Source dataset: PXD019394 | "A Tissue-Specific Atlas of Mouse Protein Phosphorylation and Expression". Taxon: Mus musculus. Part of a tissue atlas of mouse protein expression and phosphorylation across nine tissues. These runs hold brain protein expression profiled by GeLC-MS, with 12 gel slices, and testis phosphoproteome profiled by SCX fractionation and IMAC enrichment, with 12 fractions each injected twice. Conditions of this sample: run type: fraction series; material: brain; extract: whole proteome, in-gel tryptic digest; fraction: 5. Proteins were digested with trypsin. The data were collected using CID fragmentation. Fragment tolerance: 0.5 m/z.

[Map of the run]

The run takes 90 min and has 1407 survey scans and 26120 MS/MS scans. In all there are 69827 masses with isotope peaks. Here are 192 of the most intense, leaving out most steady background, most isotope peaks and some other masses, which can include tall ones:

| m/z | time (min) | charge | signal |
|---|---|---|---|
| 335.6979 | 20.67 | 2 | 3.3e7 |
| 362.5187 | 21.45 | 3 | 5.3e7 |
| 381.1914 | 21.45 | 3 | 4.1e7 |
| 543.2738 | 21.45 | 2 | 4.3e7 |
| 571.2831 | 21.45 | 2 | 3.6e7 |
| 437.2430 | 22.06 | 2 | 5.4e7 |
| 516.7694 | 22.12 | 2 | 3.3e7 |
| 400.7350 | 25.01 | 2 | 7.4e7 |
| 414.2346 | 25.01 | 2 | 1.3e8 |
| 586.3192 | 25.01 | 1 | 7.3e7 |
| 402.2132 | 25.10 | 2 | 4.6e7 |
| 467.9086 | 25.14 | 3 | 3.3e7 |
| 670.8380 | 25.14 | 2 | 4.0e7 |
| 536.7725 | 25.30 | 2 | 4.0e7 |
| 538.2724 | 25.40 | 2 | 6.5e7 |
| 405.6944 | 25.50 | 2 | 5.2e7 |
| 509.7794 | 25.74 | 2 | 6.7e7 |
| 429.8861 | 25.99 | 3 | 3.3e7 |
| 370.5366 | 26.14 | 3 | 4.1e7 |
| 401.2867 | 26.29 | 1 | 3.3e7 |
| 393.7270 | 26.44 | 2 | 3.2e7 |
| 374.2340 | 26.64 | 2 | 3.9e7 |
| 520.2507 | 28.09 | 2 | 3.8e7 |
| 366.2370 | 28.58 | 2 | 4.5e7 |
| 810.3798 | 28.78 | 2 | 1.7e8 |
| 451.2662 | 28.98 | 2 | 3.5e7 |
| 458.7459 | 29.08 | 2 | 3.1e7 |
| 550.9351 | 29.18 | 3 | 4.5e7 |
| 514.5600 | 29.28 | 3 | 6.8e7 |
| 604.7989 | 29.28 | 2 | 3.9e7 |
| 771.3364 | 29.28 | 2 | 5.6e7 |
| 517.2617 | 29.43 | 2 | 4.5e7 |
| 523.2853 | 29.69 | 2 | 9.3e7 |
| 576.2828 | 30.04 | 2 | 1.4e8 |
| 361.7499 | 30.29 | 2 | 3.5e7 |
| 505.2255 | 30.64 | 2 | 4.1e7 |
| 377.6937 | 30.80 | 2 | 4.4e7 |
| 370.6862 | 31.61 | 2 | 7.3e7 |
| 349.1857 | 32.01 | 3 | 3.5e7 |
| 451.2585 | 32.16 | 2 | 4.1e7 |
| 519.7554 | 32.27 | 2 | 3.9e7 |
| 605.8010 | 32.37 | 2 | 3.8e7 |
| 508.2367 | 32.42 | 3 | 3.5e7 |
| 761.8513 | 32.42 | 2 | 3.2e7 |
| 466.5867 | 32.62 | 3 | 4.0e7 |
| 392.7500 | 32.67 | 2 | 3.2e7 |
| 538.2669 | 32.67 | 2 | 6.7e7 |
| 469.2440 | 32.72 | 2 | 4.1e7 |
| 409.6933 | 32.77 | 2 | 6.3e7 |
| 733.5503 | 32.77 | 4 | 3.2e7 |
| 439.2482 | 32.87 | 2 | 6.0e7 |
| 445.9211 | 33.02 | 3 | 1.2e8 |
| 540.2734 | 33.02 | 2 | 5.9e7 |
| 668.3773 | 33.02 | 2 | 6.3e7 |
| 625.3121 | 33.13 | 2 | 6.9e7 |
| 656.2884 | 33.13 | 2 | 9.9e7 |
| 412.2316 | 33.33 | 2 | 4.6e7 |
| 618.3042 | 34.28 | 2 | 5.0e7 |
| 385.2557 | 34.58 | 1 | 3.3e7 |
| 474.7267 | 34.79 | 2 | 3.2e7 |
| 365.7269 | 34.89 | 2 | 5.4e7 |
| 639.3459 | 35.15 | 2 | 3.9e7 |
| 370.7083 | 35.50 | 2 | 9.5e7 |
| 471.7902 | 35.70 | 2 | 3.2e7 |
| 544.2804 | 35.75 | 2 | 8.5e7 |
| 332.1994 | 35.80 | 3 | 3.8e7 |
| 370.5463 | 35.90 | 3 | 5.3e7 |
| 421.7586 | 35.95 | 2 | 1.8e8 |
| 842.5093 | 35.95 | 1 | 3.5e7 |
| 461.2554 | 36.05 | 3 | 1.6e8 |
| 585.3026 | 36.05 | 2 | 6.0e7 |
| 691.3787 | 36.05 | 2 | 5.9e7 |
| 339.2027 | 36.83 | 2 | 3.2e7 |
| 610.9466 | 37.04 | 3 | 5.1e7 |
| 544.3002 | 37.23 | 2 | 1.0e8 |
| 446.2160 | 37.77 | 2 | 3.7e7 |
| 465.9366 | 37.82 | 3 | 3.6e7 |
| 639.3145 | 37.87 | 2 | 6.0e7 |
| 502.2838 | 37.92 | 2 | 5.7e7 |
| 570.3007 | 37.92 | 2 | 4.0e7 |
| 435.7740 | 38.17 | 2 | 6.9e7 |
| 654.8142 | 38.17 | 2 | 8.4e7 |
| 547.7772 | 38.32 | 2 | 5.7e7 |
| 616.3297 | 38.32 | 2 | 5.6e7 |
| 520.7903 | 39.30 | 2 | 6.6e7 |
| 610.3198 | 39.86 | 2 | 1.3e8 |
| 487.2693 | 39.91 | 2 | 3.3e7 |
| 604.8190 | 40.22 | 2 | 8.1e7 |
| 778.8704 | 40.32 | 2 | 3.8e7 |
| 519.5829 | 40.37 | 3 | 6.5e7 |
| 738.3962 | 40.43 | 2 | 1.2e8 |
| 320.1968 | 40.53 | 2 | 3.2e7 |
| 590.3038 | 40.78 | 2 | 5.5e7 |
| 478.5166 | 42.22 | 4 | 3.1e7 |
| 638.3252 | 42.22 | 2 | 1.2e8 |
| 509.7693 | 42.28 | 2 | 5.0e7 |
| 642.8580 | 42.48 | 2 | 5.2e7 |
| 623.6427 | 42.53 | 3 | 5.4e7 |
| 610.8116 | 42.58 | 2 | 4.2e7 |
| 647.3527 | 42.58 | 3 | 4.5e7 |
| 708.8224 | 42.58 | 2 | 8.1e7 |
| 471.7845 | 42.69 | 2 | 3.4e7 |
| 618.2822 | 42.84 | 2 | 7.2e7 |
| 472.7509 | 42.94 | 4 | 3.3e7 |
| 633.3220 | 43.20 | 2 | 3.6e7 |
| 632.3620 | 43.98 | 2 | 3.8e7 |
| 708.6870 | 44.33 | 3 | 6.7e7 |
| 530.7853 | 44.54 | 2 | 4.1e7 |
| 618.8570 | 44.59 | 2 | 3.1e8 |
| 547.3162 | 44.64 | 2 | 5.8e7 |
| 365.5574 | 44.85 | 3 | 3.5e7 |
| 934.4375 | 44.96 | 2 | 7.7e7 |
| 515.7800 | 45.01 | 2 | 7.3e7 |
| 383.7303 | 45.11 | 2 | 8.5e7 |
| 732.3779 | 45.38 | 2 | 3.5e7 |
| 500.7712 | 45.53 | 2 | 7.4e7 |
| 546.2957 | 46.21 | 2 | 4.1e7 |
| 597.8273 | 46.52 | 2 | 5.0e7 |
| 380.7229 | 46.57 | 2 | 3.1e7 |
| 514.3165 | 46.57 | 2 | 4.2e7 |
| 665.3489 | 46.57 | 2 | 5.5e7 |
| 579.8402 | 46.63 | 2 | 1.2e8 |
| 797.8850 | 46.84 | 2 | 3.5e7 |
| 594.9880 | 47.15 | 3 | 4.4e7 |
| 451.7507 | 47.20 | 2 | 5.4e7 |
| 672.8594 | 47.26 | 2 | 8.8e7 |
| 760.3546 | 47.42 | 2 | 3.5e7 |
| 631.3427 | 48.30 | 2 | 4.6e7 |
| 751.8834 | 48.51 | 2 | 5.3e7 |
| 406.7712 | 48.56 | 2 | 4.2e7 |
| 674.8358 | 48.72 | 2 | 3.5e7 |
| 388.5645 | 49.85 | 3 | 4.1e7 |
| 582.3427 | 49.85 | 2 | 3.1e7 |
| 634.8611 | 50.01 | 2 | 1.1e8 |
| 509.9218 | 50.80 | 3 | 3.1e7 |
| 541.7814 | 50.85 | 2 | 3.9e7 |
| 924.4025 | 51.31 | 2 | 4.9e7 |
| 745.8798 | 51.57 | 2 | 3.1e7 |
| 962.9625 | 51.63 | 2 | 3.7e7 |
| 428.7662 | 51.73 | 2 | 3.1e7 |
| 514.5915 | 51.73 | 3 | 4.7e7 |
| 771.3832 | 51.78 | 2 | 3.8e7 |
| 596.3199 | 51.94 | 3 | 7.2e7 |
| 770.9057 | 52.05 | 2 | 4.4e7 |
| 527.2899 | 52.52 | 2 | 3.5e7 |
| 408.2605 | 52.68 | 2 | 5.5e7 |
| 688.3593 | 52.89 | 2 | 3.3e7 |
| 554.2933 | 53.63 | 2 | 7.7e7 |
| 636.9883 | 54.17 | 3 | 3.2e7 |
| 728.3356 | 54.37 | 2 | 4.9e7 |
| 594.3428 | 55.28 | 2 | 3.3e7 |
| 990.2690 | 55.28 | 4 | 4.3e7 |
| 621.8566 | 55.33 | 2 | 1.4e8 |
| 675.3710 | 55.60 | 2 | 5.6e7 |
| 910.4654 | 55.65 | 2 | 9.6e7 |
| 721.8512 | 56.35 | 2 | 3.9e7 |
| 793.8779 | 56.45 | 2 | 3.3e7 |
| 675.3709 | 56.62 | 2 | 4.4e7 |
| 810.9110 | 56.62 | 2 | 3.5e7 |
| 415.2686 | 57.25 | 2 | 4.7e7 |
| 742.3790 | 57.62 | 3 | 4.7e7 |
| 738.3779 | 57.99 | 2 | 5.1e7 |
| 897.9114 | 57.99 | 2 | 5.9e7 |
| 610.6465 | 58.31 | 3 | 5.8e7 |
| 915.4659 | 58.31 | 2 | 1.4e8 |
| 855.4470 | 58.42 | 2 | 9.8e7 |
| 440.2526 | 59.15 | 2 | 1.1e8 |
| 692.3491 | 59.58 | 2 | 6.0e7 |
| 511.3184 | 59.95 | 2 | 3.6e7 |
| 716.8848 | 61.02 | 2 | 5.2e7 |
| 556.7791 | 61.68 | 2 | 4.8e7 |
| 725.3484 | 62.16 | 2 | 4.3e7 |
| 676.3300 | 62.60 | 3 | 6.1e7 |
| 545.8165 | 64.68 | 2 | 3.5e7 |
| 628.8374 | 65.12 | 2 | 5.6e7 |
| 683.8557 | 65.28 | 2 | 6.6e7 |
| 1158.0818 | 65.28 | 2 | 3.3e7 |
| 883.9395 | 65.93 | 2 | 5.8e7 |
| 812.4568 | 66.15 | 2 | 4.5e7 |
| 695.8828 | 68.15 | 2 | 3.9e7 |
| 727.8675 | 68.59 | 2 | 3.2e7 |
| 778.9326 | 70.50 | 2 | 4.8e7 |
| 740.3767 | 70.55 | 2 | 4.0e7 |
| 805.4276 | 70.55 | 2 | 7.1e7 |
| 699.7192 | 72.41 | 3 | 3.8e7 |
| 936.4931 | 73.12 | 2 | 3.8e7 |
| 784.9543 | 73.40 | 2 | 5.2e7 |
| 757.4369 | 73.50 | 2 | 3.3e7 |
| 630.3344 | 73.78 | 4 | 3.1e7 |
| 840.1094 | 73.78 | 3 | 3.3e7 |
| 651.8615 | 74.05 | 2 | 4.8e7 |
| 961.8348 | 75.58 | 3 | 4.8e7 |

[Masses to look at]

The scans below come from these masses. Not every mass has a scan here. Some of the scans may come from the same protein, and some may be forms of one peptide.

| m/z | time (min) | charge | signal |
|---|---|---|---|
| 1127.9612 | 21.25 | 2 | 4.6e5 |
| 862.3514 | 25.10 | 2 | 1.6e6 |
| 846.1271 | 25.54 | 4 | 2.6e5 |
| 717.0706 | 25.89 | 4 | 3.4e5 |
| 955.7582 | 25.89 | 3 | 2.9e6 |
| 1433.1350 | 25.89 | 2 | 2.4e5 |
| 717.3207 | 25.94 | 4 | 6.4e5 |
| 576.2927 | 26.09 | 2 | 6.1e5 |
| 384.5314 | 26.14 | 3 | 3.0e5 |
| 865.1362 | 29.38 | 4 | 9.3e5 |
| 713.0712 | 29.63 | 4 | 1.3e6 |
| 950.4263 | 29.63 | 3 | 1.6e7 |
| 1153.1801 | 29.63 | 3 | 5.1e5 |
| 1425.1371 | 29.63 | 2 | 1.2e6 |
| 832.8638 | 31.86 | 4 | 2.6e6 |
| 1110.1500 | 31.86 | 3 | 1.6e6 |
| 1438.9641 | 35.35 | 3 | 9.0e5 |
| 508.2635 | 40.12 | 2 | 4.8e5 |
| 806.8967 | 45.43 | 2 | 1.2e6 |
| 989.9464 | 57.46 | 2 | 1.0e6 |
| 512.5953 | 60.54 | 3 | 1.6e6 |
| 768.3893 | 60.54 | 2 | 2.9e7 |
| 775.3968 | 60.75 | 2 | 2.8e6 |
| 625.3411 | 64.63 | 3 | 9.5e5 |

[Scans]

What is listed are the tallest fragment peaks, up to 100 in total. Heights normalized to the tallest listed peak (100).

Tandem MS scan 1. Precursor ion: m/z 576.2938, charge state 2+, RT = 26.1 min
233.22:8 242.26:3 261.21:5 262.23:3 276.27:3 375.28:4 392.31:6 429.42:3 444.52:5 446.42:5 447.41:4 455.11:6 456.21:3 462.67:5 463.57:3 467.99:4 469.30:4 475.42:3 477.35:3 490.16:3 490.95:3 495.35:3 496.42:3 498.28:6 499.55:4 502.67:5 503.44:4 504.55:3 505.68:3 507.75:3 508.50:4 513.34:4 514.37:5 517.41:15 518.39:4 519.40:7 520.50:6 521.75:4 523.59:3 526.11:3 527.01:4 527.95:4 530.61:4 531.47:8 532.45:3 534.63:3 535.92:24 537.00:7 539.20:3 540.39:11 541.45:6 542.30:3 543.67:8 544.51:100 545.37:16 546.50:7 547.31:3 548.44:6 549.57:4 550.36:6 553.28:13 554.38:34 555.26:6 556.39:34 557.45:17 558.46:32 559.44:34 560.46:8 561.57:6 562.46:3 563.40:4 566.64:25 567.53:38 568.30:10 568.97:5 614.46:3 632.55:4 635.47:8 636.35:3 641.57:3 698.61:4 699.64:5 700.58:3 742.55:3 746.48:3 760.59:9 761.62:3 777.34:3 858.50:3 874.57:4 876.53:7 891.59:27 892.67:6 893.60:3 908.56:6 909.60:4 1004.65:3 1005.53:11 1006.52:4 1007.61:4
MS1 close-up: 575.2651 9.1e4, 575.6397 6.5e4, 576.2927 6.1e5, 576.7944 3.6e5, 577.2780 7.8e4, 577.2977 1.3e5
Peptide call: M[+15.9949]IMQDKLEK
Confidence: 90%
Source protein: Heat shock 70 kDa protein 4 (Hspa4, Q61316) (or a close relative)
Peak identities: 276.27 is y2; 517.41 is y4; 632.55 is y5; 760.59 is y6; 891.59 is y7; 1004.65 is y8; 261.21 is b2; 392.31 is b3; 635.47 is b5; 876.53 is b7; 1005.53 is b8; 614.46 is y5-H2O; 742.55 is y6-H2O; 874.57 is y7-NH3; 858.50 is b7-H2O; 233.22 is a2; 567.53 is precursor-H2O²⁺; 518.39 is y4 13C; 636.35 is b5 13C; 761.62 is y6 13C; 892.67 is y7 13C; 1006.52 is b8 13C

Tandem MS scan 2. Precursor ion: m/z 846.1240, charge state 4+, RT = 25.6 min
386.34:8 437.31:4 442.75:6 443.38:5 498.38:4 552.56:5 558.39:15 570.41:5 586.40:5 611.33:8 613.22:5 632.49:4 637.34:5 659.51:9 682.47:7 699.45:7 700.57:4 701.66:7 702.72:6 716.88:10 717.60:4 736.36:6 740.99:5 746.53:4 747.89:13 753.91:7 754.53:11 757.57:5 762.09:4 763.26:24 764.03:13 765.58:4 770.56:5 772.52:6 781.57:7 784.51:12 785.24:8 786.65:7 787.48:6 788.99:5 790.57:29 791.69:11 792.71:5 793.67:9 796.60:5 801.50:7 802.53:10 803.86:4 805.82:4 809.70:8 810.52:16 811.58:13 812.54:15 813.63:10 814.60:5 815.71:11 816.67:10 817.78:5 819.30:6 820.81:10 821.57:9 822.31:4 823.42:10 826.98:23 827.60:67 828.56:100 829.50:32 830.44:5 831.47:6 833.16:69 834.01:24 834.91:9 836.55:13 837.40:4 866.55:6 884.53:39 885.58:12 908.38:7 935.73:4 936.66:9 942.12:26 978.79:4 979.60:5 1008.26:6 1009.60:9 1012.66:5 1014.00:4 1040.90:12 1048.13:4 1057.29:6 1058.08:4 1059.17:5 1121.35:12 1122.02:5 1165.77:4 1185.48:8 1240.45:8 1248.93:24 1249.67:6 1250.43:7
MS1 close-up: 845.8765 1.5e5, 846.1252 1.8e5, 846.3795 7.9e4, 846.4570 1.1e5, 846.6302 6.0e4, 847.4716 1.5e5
Peptide call: EEEKM[+15.9949]QVDQ[+0.9840]EEPHTEEQQQQPQTPAENK
Confidence: 25%
Other contenders: EEEKM[+15.9949]QVDQEEPHTEEQQQQPQTPAENK at M+1 (20%); EEEKM[+15.9949]Q[+0.9840]VDQEEPHTEEQQQQPQTPAENK (20%); EEEKM[+15.9949]QVDQEEPHTEEQ[+0.9840]QQQPQTPAENK (15%)
Source protein: Heat shock 70 kDa protein 4 (Hspa4, Q61316), if the peptide is right
Peak identities, assuming the first: 558.39 is y5; 659.51 is y6; 884.53 is y8; 1012.66 is y9; 1185.48 is b19²⁺; 866.55 is y8-H2O; 827.60 is y14²⁺ or b20-H2O³⁺; 885.58 is y8 13C

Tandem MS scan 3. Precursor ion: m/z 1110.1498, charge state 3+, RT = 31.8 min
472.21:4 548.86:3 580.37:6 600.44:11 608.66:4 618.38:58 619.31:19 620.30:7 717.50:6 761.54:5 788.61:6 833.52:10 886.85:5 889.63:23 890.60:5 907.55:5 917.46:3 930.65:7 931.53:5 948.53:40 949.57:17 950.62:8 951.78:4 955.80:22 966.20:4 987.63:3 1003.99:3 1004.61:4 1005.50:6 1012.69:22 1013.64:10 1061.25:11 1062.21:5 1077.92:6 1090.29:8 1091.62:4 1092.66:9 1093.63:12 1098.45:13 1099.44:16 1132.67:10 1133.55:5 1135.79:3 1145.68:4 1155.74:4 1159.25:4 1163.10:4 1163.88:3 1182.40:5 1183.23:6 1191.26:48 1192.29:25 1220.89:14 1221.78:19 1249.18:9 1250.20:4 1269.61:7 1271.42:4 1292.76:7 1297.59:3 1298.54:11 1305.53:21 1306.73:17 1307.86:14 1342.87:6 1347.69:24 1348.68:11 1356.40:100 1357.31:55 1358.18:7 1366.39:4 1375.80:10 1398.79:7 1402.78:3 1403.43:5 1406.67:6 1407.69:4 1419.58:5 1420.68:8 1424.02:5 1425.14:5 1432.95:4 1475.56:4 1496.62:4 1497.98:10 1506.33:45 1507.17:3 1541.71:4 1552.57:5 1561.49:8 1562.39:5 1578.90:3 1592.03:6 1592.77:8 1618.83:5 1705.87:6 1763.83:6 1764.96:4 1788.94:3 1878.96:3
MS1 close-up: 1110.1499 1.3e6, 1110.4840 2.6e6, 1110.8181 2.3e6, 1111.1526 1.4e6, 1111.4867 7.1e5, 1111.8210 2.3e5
Peptide call: HAEQNGPVDGQGDNPGSQAAEHGADTAVPSDGDK
Confidence: 99%
Source protein: Heat shock 70 kDa protein 4 (Hspa4, Q61316)
Peak identities: 618.38 is y6; 889.63 is y9; 1004.61 is y10; 1132.67 is y12; 1269.61 is y13; 1398.79 is y14; 955.80 is y20²⁺; 1012.69 is y21²⁺; 1098.45 is y23²⁺; 1191.26 is y25²⁺; 1298.54 is y27²⁺; 580.37 is b5; 833.52 is b8; 948.53 is b9; 1005.50 is b10; 1305.53 is b13; 1419.58 is b14; 1788.94 is b18; 1099.44 is b22²⁺; 1220.89 is b25²⁺; 1356.40 is b28²⁺; 600.44 is y6-H2O; 1061.25 is y22-H2O²⁺; 1090.29 is b22-H2O²⁺ or y23-NH3²⁺; 890.60 is y9 13C; 949.57 is b9 13C

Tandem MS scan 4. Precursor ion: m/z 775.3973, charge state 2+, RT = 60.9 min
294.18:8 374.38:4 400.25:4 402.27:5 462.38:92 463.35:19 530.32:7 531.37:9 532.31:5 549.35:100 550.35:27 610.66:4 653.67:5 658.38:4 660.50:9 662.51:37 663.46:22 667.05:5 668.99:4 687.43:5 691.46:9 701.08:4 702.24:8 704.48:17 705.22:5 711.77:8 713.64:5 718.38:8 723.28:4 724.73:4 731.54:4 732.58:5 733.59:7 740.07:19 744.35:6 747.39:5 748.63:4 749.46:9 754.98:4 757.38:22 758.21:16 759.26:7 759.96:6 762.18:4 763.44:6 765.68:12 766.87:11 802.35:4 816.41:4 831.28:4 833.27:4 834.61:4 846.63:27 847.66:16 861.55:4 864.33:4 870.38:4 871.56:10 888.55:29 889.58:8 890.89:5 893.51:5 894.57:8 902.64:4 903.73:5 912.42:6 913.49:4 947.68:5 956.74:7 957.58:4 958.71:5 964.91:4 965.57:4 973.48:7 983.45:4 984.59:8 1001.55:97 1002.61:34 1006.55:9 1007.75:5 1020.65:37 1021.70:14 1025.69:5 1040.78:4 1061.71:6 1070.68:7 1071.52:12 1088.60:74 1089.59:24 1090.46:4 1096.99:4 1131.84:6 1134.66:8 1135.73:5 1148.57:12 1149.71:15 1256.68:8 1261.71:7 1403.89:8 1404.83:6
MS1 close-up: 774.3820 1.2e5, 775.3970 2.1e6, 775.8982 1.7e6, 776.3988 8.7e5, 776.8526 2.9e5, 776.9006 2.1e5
Peptide call: GC[+57.0215]ALQC[+71.0371]AILSPAFK
Confidence: 75%
Source protein: Heat shock 70 kDa protein 4 (Hspa4, Q61316) (or a close relative), if the peptide is right
Peak identities: 294.18 is y2; 462.38 is y4; 549.35 is y5; 662.51 is y6; 846.63 is y8; 1020.65 is y9; 1148.57 is y10; 1261.71 is y11; 402.27 is b4; 530.32 is b5; 704.48 is b6; 888.55 is b8; 1001.55 is b9; 1088.60 is b10; 1256.68 is b12; 1403.89 is b13; 531.37 is y5-H2O; 687.43 is b6-NH3; 757.38 is b7-H2O; 871.56 is b8-NH3; 984.59 is b9-NH3; 1070.68 is b10-H2O; 1071.52 is b10-NH3; 463.35 is y4 13C; 550.35 is y5 13C; 847.66 is y8 13C; 889.58 is b8 13C; 1002.61 is b9 13C; 1021.70 is y9 13C; 1089.59 is b10 13C; 1404.83 is b13 13C

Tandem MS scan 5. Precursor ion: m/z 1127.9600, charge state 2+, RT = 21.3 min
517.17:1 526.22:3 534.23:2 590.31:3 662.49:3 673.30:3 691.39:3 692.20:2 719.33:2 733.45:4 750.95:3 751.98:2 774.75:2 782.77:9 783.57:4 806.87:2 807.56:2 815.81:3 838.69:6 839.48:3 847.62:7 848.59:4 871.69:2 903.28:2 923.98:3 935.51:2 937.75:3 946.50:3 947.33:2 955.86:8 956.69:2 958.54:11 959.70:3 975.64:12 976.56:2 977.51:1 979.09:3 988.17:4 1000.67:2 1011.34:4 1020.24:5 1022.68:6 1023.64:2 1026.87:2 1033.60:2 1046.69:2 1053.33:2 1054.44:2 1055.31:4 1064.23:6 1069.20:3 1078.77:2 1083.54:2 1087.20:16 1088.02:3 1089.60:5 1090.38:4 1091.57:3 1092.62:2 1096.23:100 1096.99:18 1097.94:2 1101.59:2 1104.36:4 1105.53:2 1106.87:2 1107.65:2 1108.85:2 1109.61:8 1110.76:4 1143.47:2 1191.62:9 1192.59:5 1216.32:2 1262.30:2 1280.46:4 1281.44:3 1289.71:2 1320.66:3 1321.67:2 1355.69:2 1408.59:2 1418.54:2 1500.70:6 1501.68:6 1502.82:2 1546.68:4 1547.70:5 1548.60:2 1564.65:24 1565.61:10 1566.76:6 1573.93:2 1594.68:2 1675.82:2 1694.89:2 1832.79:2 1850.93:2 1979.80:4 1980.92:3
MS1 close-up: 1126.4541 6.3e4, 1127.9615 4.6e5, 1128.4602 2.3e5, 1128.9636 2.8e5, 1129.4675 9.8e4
Peptide call: SEESEEPM[+15.9949]ETDQNAKEEEK
Confidence: 99%
Source protein: Heat shock 70 kDa protein 4 (Hspa4, Q61316)
Peak identities: 662.49 is y5; 733.45 is y6; 975.64 is y8; 1191.62 is y10; 1320.66 is y11; 1564.65 is y13; 782.77 is y13²⁺; 691.39 is b6; 1280.46 is b11; 1979.80 is b17; 958.54 is y8-NH3; 1546.68 is y13-H2O; 1547.70 is y13-NH3; 673.30 is b6-H2O; 959.70 is y8-NH3 13C; 976.56 is y8 13C; 1192.59 is y10 13C; 1281.44 is b11 13C; 1321.67 is y11 13C; 1548.60 is y13-NH3 13C; 1565.61 is y13 13C; 1980.92 is b17 13C

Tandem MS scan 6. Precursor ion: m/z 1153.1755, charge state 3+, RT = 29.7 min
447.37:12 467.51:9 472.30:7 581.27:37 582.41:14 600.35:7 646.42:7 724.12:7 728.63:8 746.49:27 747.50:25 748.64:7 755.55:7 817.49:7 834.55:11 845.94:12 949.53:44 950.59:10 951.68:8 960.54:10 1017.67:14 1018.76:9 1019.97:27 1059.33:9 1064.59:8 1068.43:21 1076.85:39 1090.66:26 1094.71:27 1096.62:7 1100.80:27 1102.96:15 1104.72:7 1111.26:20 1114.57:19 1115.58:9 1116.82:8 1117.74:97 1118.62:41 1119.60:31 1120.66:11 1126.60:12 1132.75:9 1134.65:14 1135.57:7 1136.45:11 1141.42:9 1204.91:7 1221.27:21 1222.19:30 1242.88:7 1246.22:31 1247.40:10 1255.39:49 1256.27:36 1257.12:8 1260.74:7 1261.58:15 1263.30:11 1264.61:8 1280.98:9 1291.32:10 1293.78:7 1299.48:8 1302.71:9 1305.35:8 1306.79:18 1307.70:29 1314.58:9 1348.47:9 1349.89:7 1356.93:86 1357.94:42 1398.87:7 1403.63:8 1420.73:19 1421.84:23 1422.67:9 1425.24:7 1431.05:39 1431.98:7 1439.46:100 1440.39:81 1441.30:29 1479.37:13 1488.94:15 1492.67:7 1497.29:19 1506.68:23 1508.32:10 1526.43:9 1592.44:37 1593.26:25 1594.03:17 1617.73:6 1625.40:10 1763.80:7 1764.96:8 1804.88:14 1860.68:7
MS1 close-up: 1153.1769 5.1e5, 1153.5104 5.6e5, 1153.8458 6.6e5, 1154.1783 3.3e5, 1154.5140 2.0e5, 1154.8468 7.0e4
Compared with scan 3, this peptide measures about 129.08 Da heavier. The peaks in common include scan 3's b25²⁺. Moved by the same mass, divided by the ion's charge: that scan's b10 to 1134.65 (b11 here), y20²⁺ to 1019.97 (y21²⁺ here), y21²⁺ to 1076.85 (y22²⁺ here), y25²⁺ to 1255.39 (y26²⁺ here).
Peptide call: HAEQN[+0.9840]GPVDGQGDNPGSQAAEHGADTAVPSDGDKK
Confidence: 80%
Source protein: Heat shock 70 kDa protein 4 (Hspa4, Q61316), if the peptide is right
Peak identities: 447.37 is y4; 746.49 is y7; 1017.67 is y10; 1132.75 is y11; 1260.74 is y13; 1019.97 is y21²⁺; 1076.85 is y22²⁺; 1255.39 is y26²⁺; 1439.46 is y30²⁺; 1625.40 is y33²⁺; 581.27 is b5; 834.55 is b8; 949.53 is b9; 1134.65 is b11; 1420.73 is b14; 1860.68 is b19; 1221.27 is b25²⁺; 1356.93 is b28²⁺; 1592.44 is b33²⁺; 1104.72 is b34³⁺; 1114.57 is y11-H2O; 1246.22 is y26-H2O²⁺; 817.49 is b8-NH3; 1403.63 is b14-NH3; 1090.66 is b22-H2O²⁺; 582.41 is b5 13C; 950.59 is b9 13C; 1018.76 is y10 13C; 1115.58 is y11-H2O 13C; 1135.57 is b11 13C

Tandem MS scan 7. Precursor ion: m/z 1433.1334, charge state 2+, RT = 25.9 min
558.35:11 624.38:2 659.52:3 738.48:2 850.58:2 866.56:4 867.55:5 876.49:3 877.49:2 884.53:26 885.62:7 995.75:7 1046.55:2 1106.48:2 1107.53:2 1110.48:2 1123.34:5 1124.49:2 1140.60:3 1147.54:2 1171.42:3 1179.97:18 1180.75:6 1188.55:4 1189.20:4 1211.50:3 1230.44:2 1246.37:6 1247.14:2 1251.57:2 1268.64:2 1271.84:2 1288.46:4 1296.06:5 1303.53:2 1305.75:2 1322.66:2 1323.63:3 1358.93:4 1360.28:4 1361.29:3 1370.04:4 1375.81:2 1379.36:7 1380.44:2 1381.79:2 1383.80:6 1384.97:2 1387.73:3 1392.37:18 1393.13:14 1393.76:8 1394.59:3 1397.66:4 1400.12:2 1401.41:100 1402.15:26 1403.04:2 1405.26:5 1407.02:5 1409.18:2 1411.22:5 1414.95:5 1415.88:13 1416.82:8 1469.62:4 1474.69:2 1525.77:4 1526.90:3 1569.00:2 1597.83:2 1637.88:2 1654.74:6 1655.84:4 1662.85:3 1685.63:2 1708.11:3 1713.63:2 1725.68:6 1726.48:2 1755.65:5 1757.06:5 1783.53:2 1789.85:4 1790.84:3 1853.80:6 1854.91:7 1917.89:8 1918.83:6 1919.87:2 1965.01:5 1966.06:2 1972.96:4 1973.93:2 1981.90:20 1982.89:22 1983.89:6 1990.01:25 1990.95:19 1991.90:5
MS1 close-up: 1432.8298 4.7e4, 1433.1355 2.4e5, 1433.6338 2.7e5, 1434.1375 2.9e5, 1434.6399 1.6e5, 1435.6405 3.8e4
Peptide call: M[+15.9949]QVDQEEPHTEEQQQQPQTPAENK
Confidence: 99%
Source protein: Heat shock 70 kDa protein 4 (Hspa4, Q61316)
Peak identities: 558.35 is y5; 659.52 is y6; 884.53 is y8; 1140.60 is y10; 1268.64 is y11; 1525.77 is y13; 1654.74 is y14; 1990.01 is y17; 1188.55 is y20²⁺; 876.49 is b7; 1110.48 is b9; 1211.50 is b10; 1469.62 is b12; 1597.83 is b13; 1725.68 is b14; 1853.80 is b15; 1981.90 is b16; 866.56 is y8-H2O; 867.55 is y8-NH3; 1637.88 is y14-NH3; 1972.96 is y17-NH3; 1322.66 is b11-H2O; 1323.63 is b11-NH3; 877.49 is b7 13C; 885.62 is y8 13C; 1526.90 is y13 13C; 1655.84 is y14 13C; 1854.91 is b15 13C; 1973.93 is y17-NH3 13C; 1982.89 is b16 13C; 1990.95 is y17 13C

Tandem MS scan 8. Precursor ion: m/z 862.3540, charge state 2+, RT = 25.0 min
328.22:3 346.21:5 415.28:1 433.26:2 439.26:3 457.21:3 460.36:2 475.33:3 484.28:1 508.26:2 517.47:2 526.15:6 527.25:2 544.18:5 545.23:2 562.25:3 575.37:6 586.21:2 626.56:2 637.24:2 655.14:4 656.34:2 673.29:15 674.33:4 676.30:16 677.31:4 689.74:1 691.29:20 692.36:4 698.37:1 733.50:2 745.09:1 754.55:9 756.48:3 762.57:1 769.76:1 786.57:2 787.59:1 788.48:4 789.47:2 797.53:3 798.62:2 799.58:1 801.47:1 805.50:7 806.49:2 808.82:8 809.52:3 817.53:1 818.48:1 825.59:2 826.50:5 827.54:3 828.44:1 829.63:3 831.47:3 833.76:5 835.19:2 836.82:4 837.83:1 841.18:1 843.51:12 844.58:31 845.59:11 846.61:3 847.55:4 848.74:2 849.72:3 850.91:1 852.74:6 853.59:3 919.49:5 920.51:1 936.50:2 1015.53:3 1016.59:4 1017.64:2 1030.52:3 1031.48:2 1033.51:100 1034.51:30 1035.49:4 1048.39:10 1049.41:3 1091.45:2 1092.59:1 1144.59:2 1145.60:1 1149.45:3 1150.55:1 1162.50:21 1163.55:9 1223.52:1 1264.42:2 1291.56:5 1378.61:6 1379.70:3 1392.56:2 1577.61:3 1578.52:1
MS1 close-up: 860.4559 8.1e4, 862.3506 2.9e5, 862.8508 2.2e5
Peptide call: SEESEEPMETDQNAK
Confidence: 99%
Source protein: Heat shock 70 kDa protein 4 (Hspa4, Q61316)
Peak identities: 460.36 is y4; 575.37 is y5; 676.30 is y6; 805.50 is y7; 936.50 is y8; 1033.51 is y9; 1162.50 is y10; 1291.56 is y11; 1378.61 is y12; 754.55 is y13²⁺; 346.21 is b3; 562.25 is b5; 691.29 is b6; 1048.39 is b9; 1149.45 is b10; 1264.42 is b11; 1392.56 is b12; 1577.61 is b14; 1015.53 is y9-H2O; 328.22 is b3-H2O; 544.18 is b5-H2O; 673.29 is b6-H2O; 1030.52 is b9-H2O; 545.23 is b5-H2O 13C; 674.33 is b6-H2O 13C; 677.31 is y6 13C; 692.36 is b6 13C; 806.49 is y7 13C; 1031.48 is b9-H2O 13C; 1034.51 is y9 13C; 1049.41 is b9 13C; 1150.55 is b10 13C; 1163.55 is y10 13C; 1379.70 is y12 13C; 1578.52 is b14 13C

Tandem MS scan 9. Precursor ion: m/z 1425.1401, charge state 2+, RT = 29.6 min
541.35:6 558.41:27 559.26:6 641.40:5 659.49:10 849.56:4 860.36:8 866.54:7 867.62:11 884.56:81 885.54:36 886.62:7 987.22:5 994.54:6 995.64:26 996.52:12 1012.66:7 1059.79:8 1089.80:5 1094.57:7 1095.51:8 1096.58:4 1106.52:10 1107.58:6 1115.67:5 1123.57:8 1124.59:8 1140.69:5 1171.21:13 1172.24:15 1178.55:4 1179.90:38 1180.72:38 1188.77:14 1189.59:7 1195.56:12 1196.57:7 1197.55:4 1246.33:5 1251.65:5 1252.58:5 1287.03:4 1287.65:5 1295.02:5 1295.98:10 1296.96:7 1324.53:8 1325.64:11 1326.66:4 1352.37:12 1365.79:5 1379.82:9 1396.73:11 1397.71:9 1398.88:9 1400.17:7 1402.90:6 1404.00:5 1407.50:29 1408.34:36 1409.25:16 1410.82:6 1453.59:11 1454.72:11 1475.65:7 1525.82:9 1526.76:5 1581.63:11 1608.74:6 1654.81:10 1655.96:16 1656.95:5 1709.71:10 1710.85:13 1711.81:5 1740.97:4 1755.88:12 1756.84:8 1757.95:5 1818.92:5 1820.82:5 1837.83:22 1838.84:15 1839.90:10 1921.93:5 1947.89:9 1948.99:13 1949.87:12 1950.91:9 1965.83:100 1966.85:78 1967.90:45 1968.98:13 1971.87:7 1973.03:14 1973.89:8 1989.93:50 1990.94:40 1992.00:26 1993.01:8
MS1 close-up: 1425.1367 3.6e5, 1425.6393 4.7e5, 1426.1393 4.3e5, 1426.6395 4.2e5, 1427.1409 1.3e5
Compared with scan 7, the neutral mass is about 15.99 Da lighter. Recurring here: that scan's y5, y6, y8, y10, y13, y14, y17 and y20²⁺. Shifted by that mass: scan 7's b7 to 860.36, b9 to 1094.57, b10 to 1195.56, b12 to 1453.59, b13 to 1581.63.
Peptide call: MQVDQEEPHTEEQQQQPQTPAENK
Confidence: 99%
Source protein: Heat shock 70 kDa protein 4 (Hspa4, Q61316)
Peak identities: 558.41 is y5; 659.49 is y6; 884.56 is y8; 1012.66 is y9; 1140.69 is y10; 1396.73 is y12; 1525.82 is y13; 1654.81 is y14; 1755.88 is y15; 1989.93 is y17; 1124.59 is y19²⁺; 1188.77 is y20²⁺; 1246.33 is y21²⁺; 1295.98 is y22²⁺; 860.36 is b7; 1094.57 is b9; 1195.56 is b10; 1324.53 is b11; 1453.59 is b12; 1581.63 is b13; 1709.71 is b14; 1837.83 is b15; 1965.83 is b16; 1352.37 is b23²⁺; 541.35 is y5-NH3; 641.40 is y6-H2O; 866.54 is y8-H2O; 867.62 is y8-NH3; 994.54 is y9-H2O; 1123.57 is y10-NH3; 1251.65 is y11-NH3; 1971.87 is y17-H2O; 1973.03 is y17-NH3; 1178.55 is b10-NH3; 1820.82 is b15-NH3; 1947.89 is b16-H2O; 1948.99 is b16-NH3; 995.64 is y17²⁺ or y9-NH3; 559.26 is y5 13C; 885.54 is y8 13C; 1196.57 is b10 13C; 1252.58 is y11-NH3 13C; 1397.71 is y12 13C; 1454.72 is b12 13C; 1526.76 is y13 13C; 1756.84 is y15 13C; 1838.84 is b15 13C; 1949.87 is b16-NH3 13C; 1966.85 is b16 13C; 1973.89 is y17-NH3 13C; 1990.94 is y17 13C

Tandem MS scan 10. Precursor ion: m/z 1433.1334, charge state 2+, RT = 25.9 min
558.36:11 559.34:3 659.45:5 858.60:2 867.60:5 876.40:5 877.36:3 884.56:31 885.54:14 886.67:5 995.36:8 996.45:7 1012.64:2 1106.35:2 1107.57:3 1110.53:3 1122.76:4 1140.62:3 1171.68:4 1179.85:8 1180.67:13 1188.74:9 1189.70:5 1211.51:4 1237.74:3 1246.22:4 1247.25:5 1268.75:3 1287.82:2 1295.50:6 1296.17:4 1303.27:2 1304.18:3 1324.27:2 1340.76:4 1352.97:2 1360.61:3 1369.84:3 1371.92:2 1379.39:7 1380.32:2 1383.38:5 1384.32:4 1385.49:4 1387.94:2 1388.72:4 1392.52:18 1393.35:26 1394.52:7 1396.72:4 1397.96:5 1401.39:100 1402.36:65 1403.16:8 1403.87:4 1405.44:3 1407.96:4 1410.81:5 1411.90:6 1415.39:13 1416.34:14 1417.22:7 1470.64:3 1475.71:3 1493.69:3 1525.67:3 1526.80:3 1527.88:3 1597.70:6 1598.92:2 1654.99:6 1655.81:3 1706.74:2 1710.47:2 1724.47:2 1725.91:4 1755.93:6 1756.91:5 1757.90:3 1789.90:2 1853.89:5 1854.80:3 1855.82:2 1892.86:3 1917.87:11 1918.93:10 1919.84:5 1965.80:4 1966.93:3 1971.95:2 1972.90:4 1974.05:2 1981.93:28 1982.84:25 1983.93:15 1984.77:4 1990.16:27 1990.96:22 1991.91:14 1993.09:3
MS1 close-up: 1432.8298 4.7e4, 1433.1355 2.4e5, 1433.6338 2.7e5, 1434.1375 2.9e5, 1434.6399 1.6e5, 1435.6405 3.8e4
The same precursor as scan 7 and at about the same time. The peaks in common include that scan's y6, y8, y10, y11, y13, y14, y17 and y20²⁺.
Peptide call: M[+15.9949]QVDQEEPHTEEQQQQPQTPAENK
Confidence: 99%
Source protein: Heat shock 70 kDa protein 4 (Hspa4, Q61316)
Peak identities: 558.36 is y5; 659.45 is y6; 884.56 is y8; 1012.64 is y9; 1140.62 is y10; 1268.75 is y11; 1396.72 is y12; 1525.67 is y13; 1654.99 is y14; 1755.93 is y15; 1892.86 is y16; 1990.16 is y17; 1188.74 is y20²⁺; 876.40 is b7; 1110.53 is b9; 1211.51 is b10; 1340.76 is b11; 1597.70 is b13; 1725.91 is b14; 1853.89 is b15; 1981.93 is b16; 867.60 is y8-NH3; 1971.95 is y17-H2O; 1972.90 is y17-NH3; 1179.85 is y20-H2O²⁺; 995.36 is y17²⁺ or y9-NH3; 559.34 is y5 13C; 877.36 is b7 13C; 885.54 is y8 13C; 1526.80 is y13 13C; 1655.81 is y14 13C; 1756.91 is y15 13C; 1854.80 is b15 13C; 1974.05 is y17-NH3 13C; 1982.84 is b16 13C; 1990.96 is y17 13C

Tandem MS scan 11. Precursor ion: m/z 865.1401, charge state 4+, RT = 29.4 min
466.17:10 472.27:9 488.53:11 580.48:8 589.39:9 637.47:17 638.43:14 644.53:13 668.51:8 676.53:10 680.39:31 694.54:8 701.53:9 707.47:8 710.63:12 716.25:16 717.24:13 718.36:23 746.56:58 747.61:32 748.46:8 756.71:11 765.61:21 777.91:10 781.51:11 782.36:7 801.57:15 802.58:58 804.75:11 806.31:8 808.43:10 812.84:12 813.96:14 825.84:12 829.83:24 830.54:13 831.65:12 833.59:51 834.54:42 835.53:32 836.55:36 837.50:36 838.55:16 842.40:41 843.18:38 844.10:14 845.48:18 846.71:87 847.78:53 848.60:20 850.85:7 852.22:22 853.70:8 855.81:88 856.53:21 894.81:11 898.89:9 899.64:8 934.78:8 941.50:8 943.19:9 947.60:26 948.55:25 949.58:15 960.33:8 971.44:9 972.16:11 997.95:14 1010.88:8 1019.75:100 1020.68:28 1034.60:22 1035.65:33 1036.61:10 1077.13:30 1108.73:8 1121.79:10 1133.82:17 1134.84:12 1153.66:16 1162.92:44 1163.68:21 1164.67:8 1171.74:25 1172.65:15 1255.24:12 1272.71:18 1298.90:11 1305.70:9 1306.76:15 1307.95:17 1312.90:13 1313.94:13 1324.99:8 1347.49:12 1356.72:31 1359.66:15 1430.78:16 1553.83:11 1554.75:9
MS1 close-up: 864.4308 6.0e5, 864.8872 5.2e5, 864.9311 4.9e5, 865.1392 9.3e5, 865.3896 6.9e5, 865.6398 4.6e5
Peptide call: HAEQNGPVDGQGDNPGSQAAEHGADTAVPSDGDKK at M+1
Confidence: 45%
Other contenders: HAEQNGPVDGQGDN[+0.9840]PGSQAAEHGADTAVPSDGDKK (15%); HAEQNGPVDGQGDNPGSQ[+0.9840]AAEHGADTAVPSDGDKK (10%)
Source protein: Heat shock 70 kDa protein 4 (Hspa4, Q61316), if the peptide is right
Peak identities, assuming the first: 746.56 is y7; 845.48 is y8; 971.44 is y20²⁺; 1019.75 is y21²⁺; 680.39 is y21³⁺; 1162.92 is y24²⁺; 1255.24 is y26²⁺; 1312.90 is y27²⁺; 580.48 is b5; 637.47 is b6; 833.59 is b8; 1305.70 is b13; 710.63 is b14²⁺; 1306.76 is b27²⁺; 747.61 is y7 13C

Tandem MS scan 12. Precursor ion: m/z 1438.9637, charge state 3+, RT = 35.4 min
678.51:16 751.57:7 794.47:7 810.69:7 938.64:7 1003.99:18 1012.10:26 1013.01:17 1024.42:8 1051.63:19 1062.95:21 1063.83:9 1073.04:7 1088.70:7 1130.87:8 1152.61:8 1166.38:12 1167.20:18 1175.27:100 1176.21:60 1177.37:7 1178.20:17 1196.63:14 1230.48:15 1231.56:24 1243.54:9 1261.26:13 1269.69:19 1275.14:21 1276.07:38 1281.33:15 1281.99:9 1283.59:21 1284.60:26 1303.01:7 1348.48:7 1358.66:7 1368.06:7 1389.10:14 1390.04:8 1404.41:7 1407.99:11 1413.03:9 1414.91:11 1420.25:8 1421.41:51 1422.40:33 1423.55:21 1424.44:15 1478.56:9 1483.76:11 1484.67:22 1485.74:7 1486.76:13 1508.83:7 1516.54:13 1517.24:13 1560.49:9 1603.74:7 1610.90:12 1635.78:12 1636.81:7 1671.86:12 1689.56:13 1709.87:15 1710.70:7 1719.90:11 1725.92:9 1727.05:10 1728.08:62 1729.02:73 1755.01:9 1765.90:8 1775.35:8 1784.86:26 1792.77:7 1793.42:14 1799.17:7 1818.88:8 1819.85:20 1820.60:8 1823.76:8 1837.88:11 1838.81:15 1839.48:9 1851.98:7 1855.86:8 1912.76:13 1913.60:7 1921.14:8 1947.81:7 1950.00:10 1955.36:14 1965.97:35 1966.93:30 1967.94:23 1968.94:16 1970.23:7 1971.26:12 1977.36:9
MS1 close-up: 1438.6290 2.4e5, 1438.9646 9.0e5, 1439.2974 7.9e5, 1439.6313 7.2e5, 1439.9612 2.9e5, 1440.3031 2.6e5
Peptide call: MQVDQEEPHTEEQQQQPQTPAEN[+0.9840]KAESEEMETSQAGSK
Confidence: 35%
Other contenders: MQVDQEEPHTEEQQ[+0.9840]QQPQTPAENKAESEEMETSQAGSK (25%); MQVDQEEPHTEEQ[+0.9840]QQQPQTPAENKAESEEMETSQAGSK (10%)
The fragments leave the site open.
Source protein: Heat shock 70 kDa protein 4 (Hspa4, Q61316), if the peptide is right
Peak identities, assuming the first: 678.51 is y7; 1196.63 is y11; 1283.59 is y12; 1483.76 is y14; 1855.86 is y17; 1062.95 is y20²⁺; 1175.27 is y22²⁺; 1728.08 is y31²⁺; 1152.61 is y31³⁺; 1792.77 is y32²⁺; 1281.33 is y34³⁺; 1965.97 is b16; 1516.54 is b26²⁺; 1689.56 is b29²⁺; 1755.01 is b30²⁺; 1276.07 is b33³⁺; 1977.36 is b34²⁺; 1838.81 is y17-NH3; 1358.66 is y25-H2O²⁺; 1947.81 is b16-H2O; 1230.48 is b21²⁺ or y23-H2O²⁺; 1560.49 is b27²⁺ or y28²⁺; 1709.87 is b14 or y16-NH3; 1837.88 is b15 or y17-H2O; 1966.93 is b16 13C

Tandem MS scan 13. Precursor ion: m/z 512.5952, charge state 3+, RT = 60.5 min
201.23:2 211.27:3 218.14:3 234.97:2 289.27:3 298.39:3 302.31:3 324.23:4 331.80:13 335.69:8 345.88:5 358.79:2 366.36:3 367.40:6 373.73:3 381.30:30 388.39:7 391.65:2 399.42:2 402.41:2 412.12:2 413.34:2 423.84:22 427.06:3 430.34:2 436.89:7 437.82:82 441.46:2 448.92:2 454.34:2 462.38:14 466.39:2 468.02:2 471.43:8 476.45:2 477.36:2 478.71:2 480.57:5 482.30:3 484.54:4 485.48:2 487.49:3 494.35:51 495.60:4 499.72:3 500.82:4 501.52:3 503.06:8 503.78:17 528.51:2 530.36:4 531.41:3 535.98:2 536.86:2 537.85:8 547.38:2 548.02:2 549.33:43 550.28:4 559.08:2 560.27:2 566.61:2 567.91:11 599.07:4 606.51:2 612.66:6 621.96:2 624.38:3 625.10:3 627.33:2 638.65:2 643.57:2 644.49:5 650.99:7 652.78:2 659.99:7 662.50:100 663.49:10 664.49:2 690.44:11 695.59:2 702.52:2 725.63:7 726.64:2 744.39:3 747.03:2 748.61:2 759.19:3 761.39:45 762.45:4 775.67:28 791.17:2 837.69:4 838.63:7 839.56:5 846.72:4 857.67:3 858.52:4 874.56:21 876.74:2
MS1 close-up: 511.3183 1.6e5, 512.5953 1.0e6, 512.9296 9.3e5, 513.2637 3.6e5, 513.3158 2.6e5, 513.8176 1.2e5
Peptide call: GC[+57.0215]ALQC[+57.0215]AILSPAFK
Confidence: 99%
Source protein: Heat shock 70 kDa protein 4 (Hspa4, Q61316) (or a close relative)
Peak identities: 462.38 is y4; 549.33 is y5; 662.50 is y6; 331.80 is y6²⁺; 775.67 is y7; 846.72 is y8; 423.84 is y8²⁺; 503.78 is y9²⁺; 567.91 is y10²⁺; 218.14 is b2; 289.27 is b3; 530.36 is b5; 690.44 is b6; 761.39 is b7; 381.30 is b7²⁺; 874.56 is b8; 437.82 is b8²⁺; 494.35 is b9²⁺; 537.85 is b10²⁺; 550.28 is y5 13C; 663.49 is y6 13C; 762.45 is b7 13C

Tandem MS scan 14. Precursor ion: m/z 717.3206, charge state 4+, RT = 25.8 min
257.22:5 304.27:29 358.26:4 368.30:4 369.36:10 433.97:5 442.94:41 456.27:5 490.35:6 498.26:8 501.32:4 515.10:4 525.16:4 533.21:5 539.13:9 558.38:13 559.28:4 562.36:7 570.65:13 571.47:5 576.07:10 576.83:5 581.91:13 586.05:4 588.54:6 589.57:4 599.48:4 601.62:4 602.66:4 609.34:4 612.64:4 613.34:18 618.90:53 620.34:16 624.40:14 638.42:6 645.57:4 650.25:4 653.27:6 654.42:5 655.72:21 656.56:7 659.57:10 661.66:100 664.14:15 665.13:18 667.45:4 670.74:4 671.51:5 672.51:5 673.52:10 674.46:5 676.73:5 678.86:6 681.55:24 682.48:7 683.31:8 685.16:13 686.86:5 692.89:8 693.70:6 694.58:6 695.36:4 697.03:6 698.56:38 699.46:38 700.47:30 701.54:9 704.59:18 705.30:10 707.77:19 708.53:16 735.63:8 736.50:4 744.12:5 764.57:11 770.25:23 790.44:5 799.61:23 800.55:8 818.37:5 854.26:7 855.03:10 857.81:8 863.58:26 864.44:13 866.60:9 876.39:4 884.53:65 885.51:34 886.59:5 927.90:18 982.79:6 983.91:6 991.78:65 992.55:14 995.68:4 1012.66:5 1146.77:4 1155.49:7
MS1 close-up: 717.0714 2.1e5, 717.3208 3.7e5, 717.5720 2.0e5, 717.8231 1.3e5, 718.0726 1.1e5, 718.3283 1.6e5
Peptide call: M[+15.9949]QVDQEEPHTEEQ[+0.9840]QQQPQTPAENK
Confidence: 25%
Other contenders: M[+15.9949]QVDQEEPHTEEQQQQPQTPAENK at M+1 (25%); M[+15.9949]QVDQEEPHTEEQQ[+0.9840]QQPQTPAENK (25%); M[+15.9949]QVDQEEPHTEEQQQ[+0.9840]QPQTPAENK (15%)
Source protein: Heat shock 70 kDa protein 4 (Hspa4, Q61316)
Peak identities, assuming the first: 558.38 is y5; 659.57 is y6; 884.53 is y8; 442.94 is y8²⁺; 699.46 is y12²⁺; 876.39 is b7; 927.90 is b15²⁺; 991.78 is b16²⁺; 855.03 is b14-H2O²⁺; 559.28 is y5 13C; 885.51 is y8 13C

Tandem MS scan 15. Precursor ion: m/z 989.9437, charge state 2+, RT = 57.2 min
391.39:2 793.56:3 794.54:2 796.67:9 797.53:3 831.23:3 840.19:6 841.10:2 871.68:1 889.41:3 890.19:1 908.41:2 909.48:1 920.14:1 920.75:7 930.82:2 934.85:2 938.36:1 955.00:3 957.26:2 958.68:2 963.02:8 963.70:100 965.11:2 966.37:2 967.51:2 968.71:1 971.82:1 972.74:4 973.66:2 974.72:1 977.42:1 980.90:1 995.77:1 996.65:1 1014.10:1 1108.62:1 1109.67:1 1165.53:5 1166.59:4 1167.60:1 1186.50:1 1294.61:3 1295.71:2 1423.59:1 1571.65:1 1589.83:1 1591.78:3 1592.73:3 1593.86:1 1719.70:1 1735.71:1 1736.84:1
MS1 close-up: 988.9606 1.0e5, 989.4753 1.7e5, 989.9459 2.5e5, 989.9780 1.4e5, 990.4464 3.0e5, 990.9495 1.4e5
Peptide call: WNSPAEEGLSDC[+71.0371]EVFPK
Confidence: 70%
Source protein: Heat shock 70 kDa protein 4 (Hspa4, Q61316), if the peptide is right
Peak identities: 793.56 is y6; 908.41 is y7; 1165.53 is y10; 1294.61 is y11; 1591.78 is y14; 796.67 is y14²⁺; 840.19 is y15²⁺; 1186.50 is b11; 1735.71 is b15; 794.54 is y6 13C; 909.48 is y7 13C; 1166.59 is y10 13C; 1295.71 is y11 13C; 1592.73 is y14 13C; 1736.84 is b15 13C

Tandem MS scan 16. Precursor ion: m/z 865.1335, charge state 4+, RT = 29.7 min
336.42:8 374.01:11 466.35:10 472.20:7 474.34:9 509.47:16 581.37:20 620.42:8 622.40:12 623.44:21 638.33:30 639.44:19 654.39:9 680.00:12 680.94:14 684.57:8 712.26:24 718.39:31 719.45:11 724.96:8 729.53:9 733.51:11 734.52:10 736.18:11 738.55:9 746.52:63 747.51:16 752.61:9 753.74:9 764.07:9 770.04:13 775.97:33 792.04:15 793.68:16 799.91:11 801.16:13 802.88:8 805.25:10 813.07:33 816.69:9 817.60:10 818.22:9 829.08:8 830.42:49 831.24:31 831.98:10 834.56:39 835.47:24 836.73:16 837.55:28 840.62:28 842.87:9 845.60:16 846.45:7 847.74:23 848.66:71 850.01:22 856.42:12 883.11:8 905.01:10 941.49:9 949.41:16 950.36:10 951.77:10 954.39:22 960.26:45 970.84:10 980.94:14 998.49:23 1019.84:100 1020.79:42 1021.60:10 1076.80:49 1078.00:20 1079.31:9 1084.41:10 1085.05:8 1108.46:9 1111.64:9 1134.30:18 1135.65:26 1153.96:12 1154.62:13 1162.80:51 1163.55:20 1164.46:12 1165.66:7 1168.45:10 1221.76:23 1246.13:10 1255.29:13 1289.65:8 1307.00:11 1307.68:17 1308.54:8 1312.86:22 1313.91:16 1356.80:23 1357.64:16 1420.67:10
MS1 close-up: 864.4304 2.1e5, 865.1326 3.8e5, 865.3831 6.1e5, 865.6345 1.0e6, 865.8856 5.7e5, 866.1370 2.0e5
Compared with scan 3, the neutral mass is about 129.08 Da heavier. The peaks in common include scan 3's b28²⁺. Shifted by that mass, divided by the ion's charge: that scan's y21²⁺ to 1076.80 (y22²⁺ here), y23²⁺ to 1162.80 (y24²⁺ here).
Peptide call: HAEQN[+0.9840]GPVDGQGDNPGSQAAEHGADTAVPSDGDKK
Confidence: 90%
Source protein: Heat shock 70 kDa protein 4 (Hspa4, Q61316)
Peak identities: 746.52 is y7; 374.01 is y7²⁺; 845.60 is y8; 1019.84 is y21²⁺; 1076.80 is y22²⁺; 1134.30 is y23²⁺; 1162.80 is y24²⁺; 1255.29 is y26²⁺; 1312.86 is y27²⁺; 960.26 is y30³⁺; 466.35 is b4; 581.37 is b5; 638.33 is b6; 834.56 is b8; 949.41 is b9; 1420.67 is b14; 1356.80 is b28²⁺; 620.42 is b6-H2O; 1289.65 is b13-NH3; 718.39 is y22³⁺ or b7-NH3; 1163.55 is b24²⁺ or a12; 747.51 is y7 13C; 835.47 is b8 13C; 846.45 is y8 13C; 950.36 is b9 13C

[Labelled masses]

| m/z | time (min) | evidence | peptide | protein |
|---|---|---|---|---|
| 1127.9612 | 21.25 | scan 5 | SEESEEPM[+15.9949]ETDQNAKEEEK | Hspa4 |
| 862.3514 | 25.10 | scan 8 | SEESEEPMETDQNAK | Hspa4 |
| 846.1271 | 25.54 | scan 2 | EEEKM[+15.9949]QVDQ[+0.9840]EEPHTEEQQQQPQTPAENK (only a guess) | Hspa4, if the peptide is right |
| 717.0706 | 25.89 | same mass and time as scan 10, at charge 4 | M[+15.9949]QVDQEEPHTEEQQQQPQTPAENK | Hspa4 |
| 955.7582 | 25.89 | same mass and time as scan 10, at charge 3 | M[+15.9949]QVDQEEPHTEEQQQQPQTPAENK | Hspa4 |
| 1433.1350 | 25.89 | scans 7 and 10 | M[+15.9949]QVDQEEPHTEEQQQQPQTPAENK | Hspa4 |
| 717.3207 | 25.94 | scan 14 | M[+15.9949]QVDQEEPHTEEQ[+0.9840]QQQPQTPAENK (modification uncertain) | Hspa4 |
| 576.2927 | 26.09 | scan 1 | M[+15.9949]IMQDKLEK | Hspa4 (or a close relative) |
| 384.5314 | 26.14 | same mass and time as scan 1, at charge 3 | M[+15.9949]IMQDKLEK | Hspa4 (or a close relative) |
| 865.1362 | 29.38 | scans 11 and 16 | HAEQN[+0.9840]GPVDGQGDNPGSQAAEHGADTAVPSDGDKK | Hspa4 |
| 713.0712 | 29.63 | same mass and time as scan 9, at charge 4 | MQVDQEEPHTEEQQQQPQTPAENK | Hspa4 |
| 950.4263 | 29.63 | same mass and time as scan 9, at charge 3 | MQVDQEEPHTEEQQQQPQTPAENK | Hspa4 |
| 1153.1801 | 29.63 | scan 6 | HAEQN[+0.9840]GPVDGQGDNPGSQAAEHGADTAVPSDGDKK (uncertain) | Hspa4, if the peptide is right |
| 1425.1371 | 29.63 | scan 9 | MQVDQEEPHTEEQQQQPQTPAENK | Hspa4 |
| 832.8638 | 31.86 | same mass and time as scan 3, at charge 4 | HAEQNGPVDGQGDNPGSQAAEHGADTAVPSDGDK | Hspa4 |
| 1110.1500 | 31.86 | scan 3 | HAEQNGPVDGQGDNPGSQAAEHGADTAVPSDGDK | Hspa4 |
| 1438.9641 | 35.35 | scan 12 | MQVDQEEPHTEEQQQQPQTPAEN[+0.9840]KAESEEMETSQAGSK (only a guess) | Hspa4, if the peptide is right |
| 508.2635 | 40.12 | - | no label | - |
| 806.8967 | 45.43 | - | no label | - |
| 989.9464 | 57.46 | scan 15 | WNSPAEEGLSDC[+71.0371]EVFPK (uncertain) | Hspa4, if the peptide is right |
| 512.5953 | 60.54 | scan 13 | GC[+57.0215]ALQC[+57.0215]AILSPAFK | Hspa4 (or a close relative) |
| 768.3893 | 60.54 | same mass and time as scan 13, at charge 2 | GC[+57.0215]ALQC[+57.0215]AILSPAFK | Hspa4 (or a close relative) |
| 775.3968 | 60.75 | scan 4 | GC[+57.0215]ALQC[+71.0371]AILSPAFK (uncertain) | Hspa4 (or a close relative), if the peptide is right |
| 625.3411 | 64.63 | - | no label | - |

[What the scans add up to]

- Scans 1, 3, 5, 7, 8, 9, 10, 13, 14 and 16: 7 peptides of Heat shock 70 kDa protein 4 (Hspa4, Q61316). These scans cover residues 375-388, 503-545, 605-613 and 800-834 of its 841 residues. 2 of the peptides could also come from a close relative. Scans 2, 4, 6, 11, 12 and 15 may belong here too.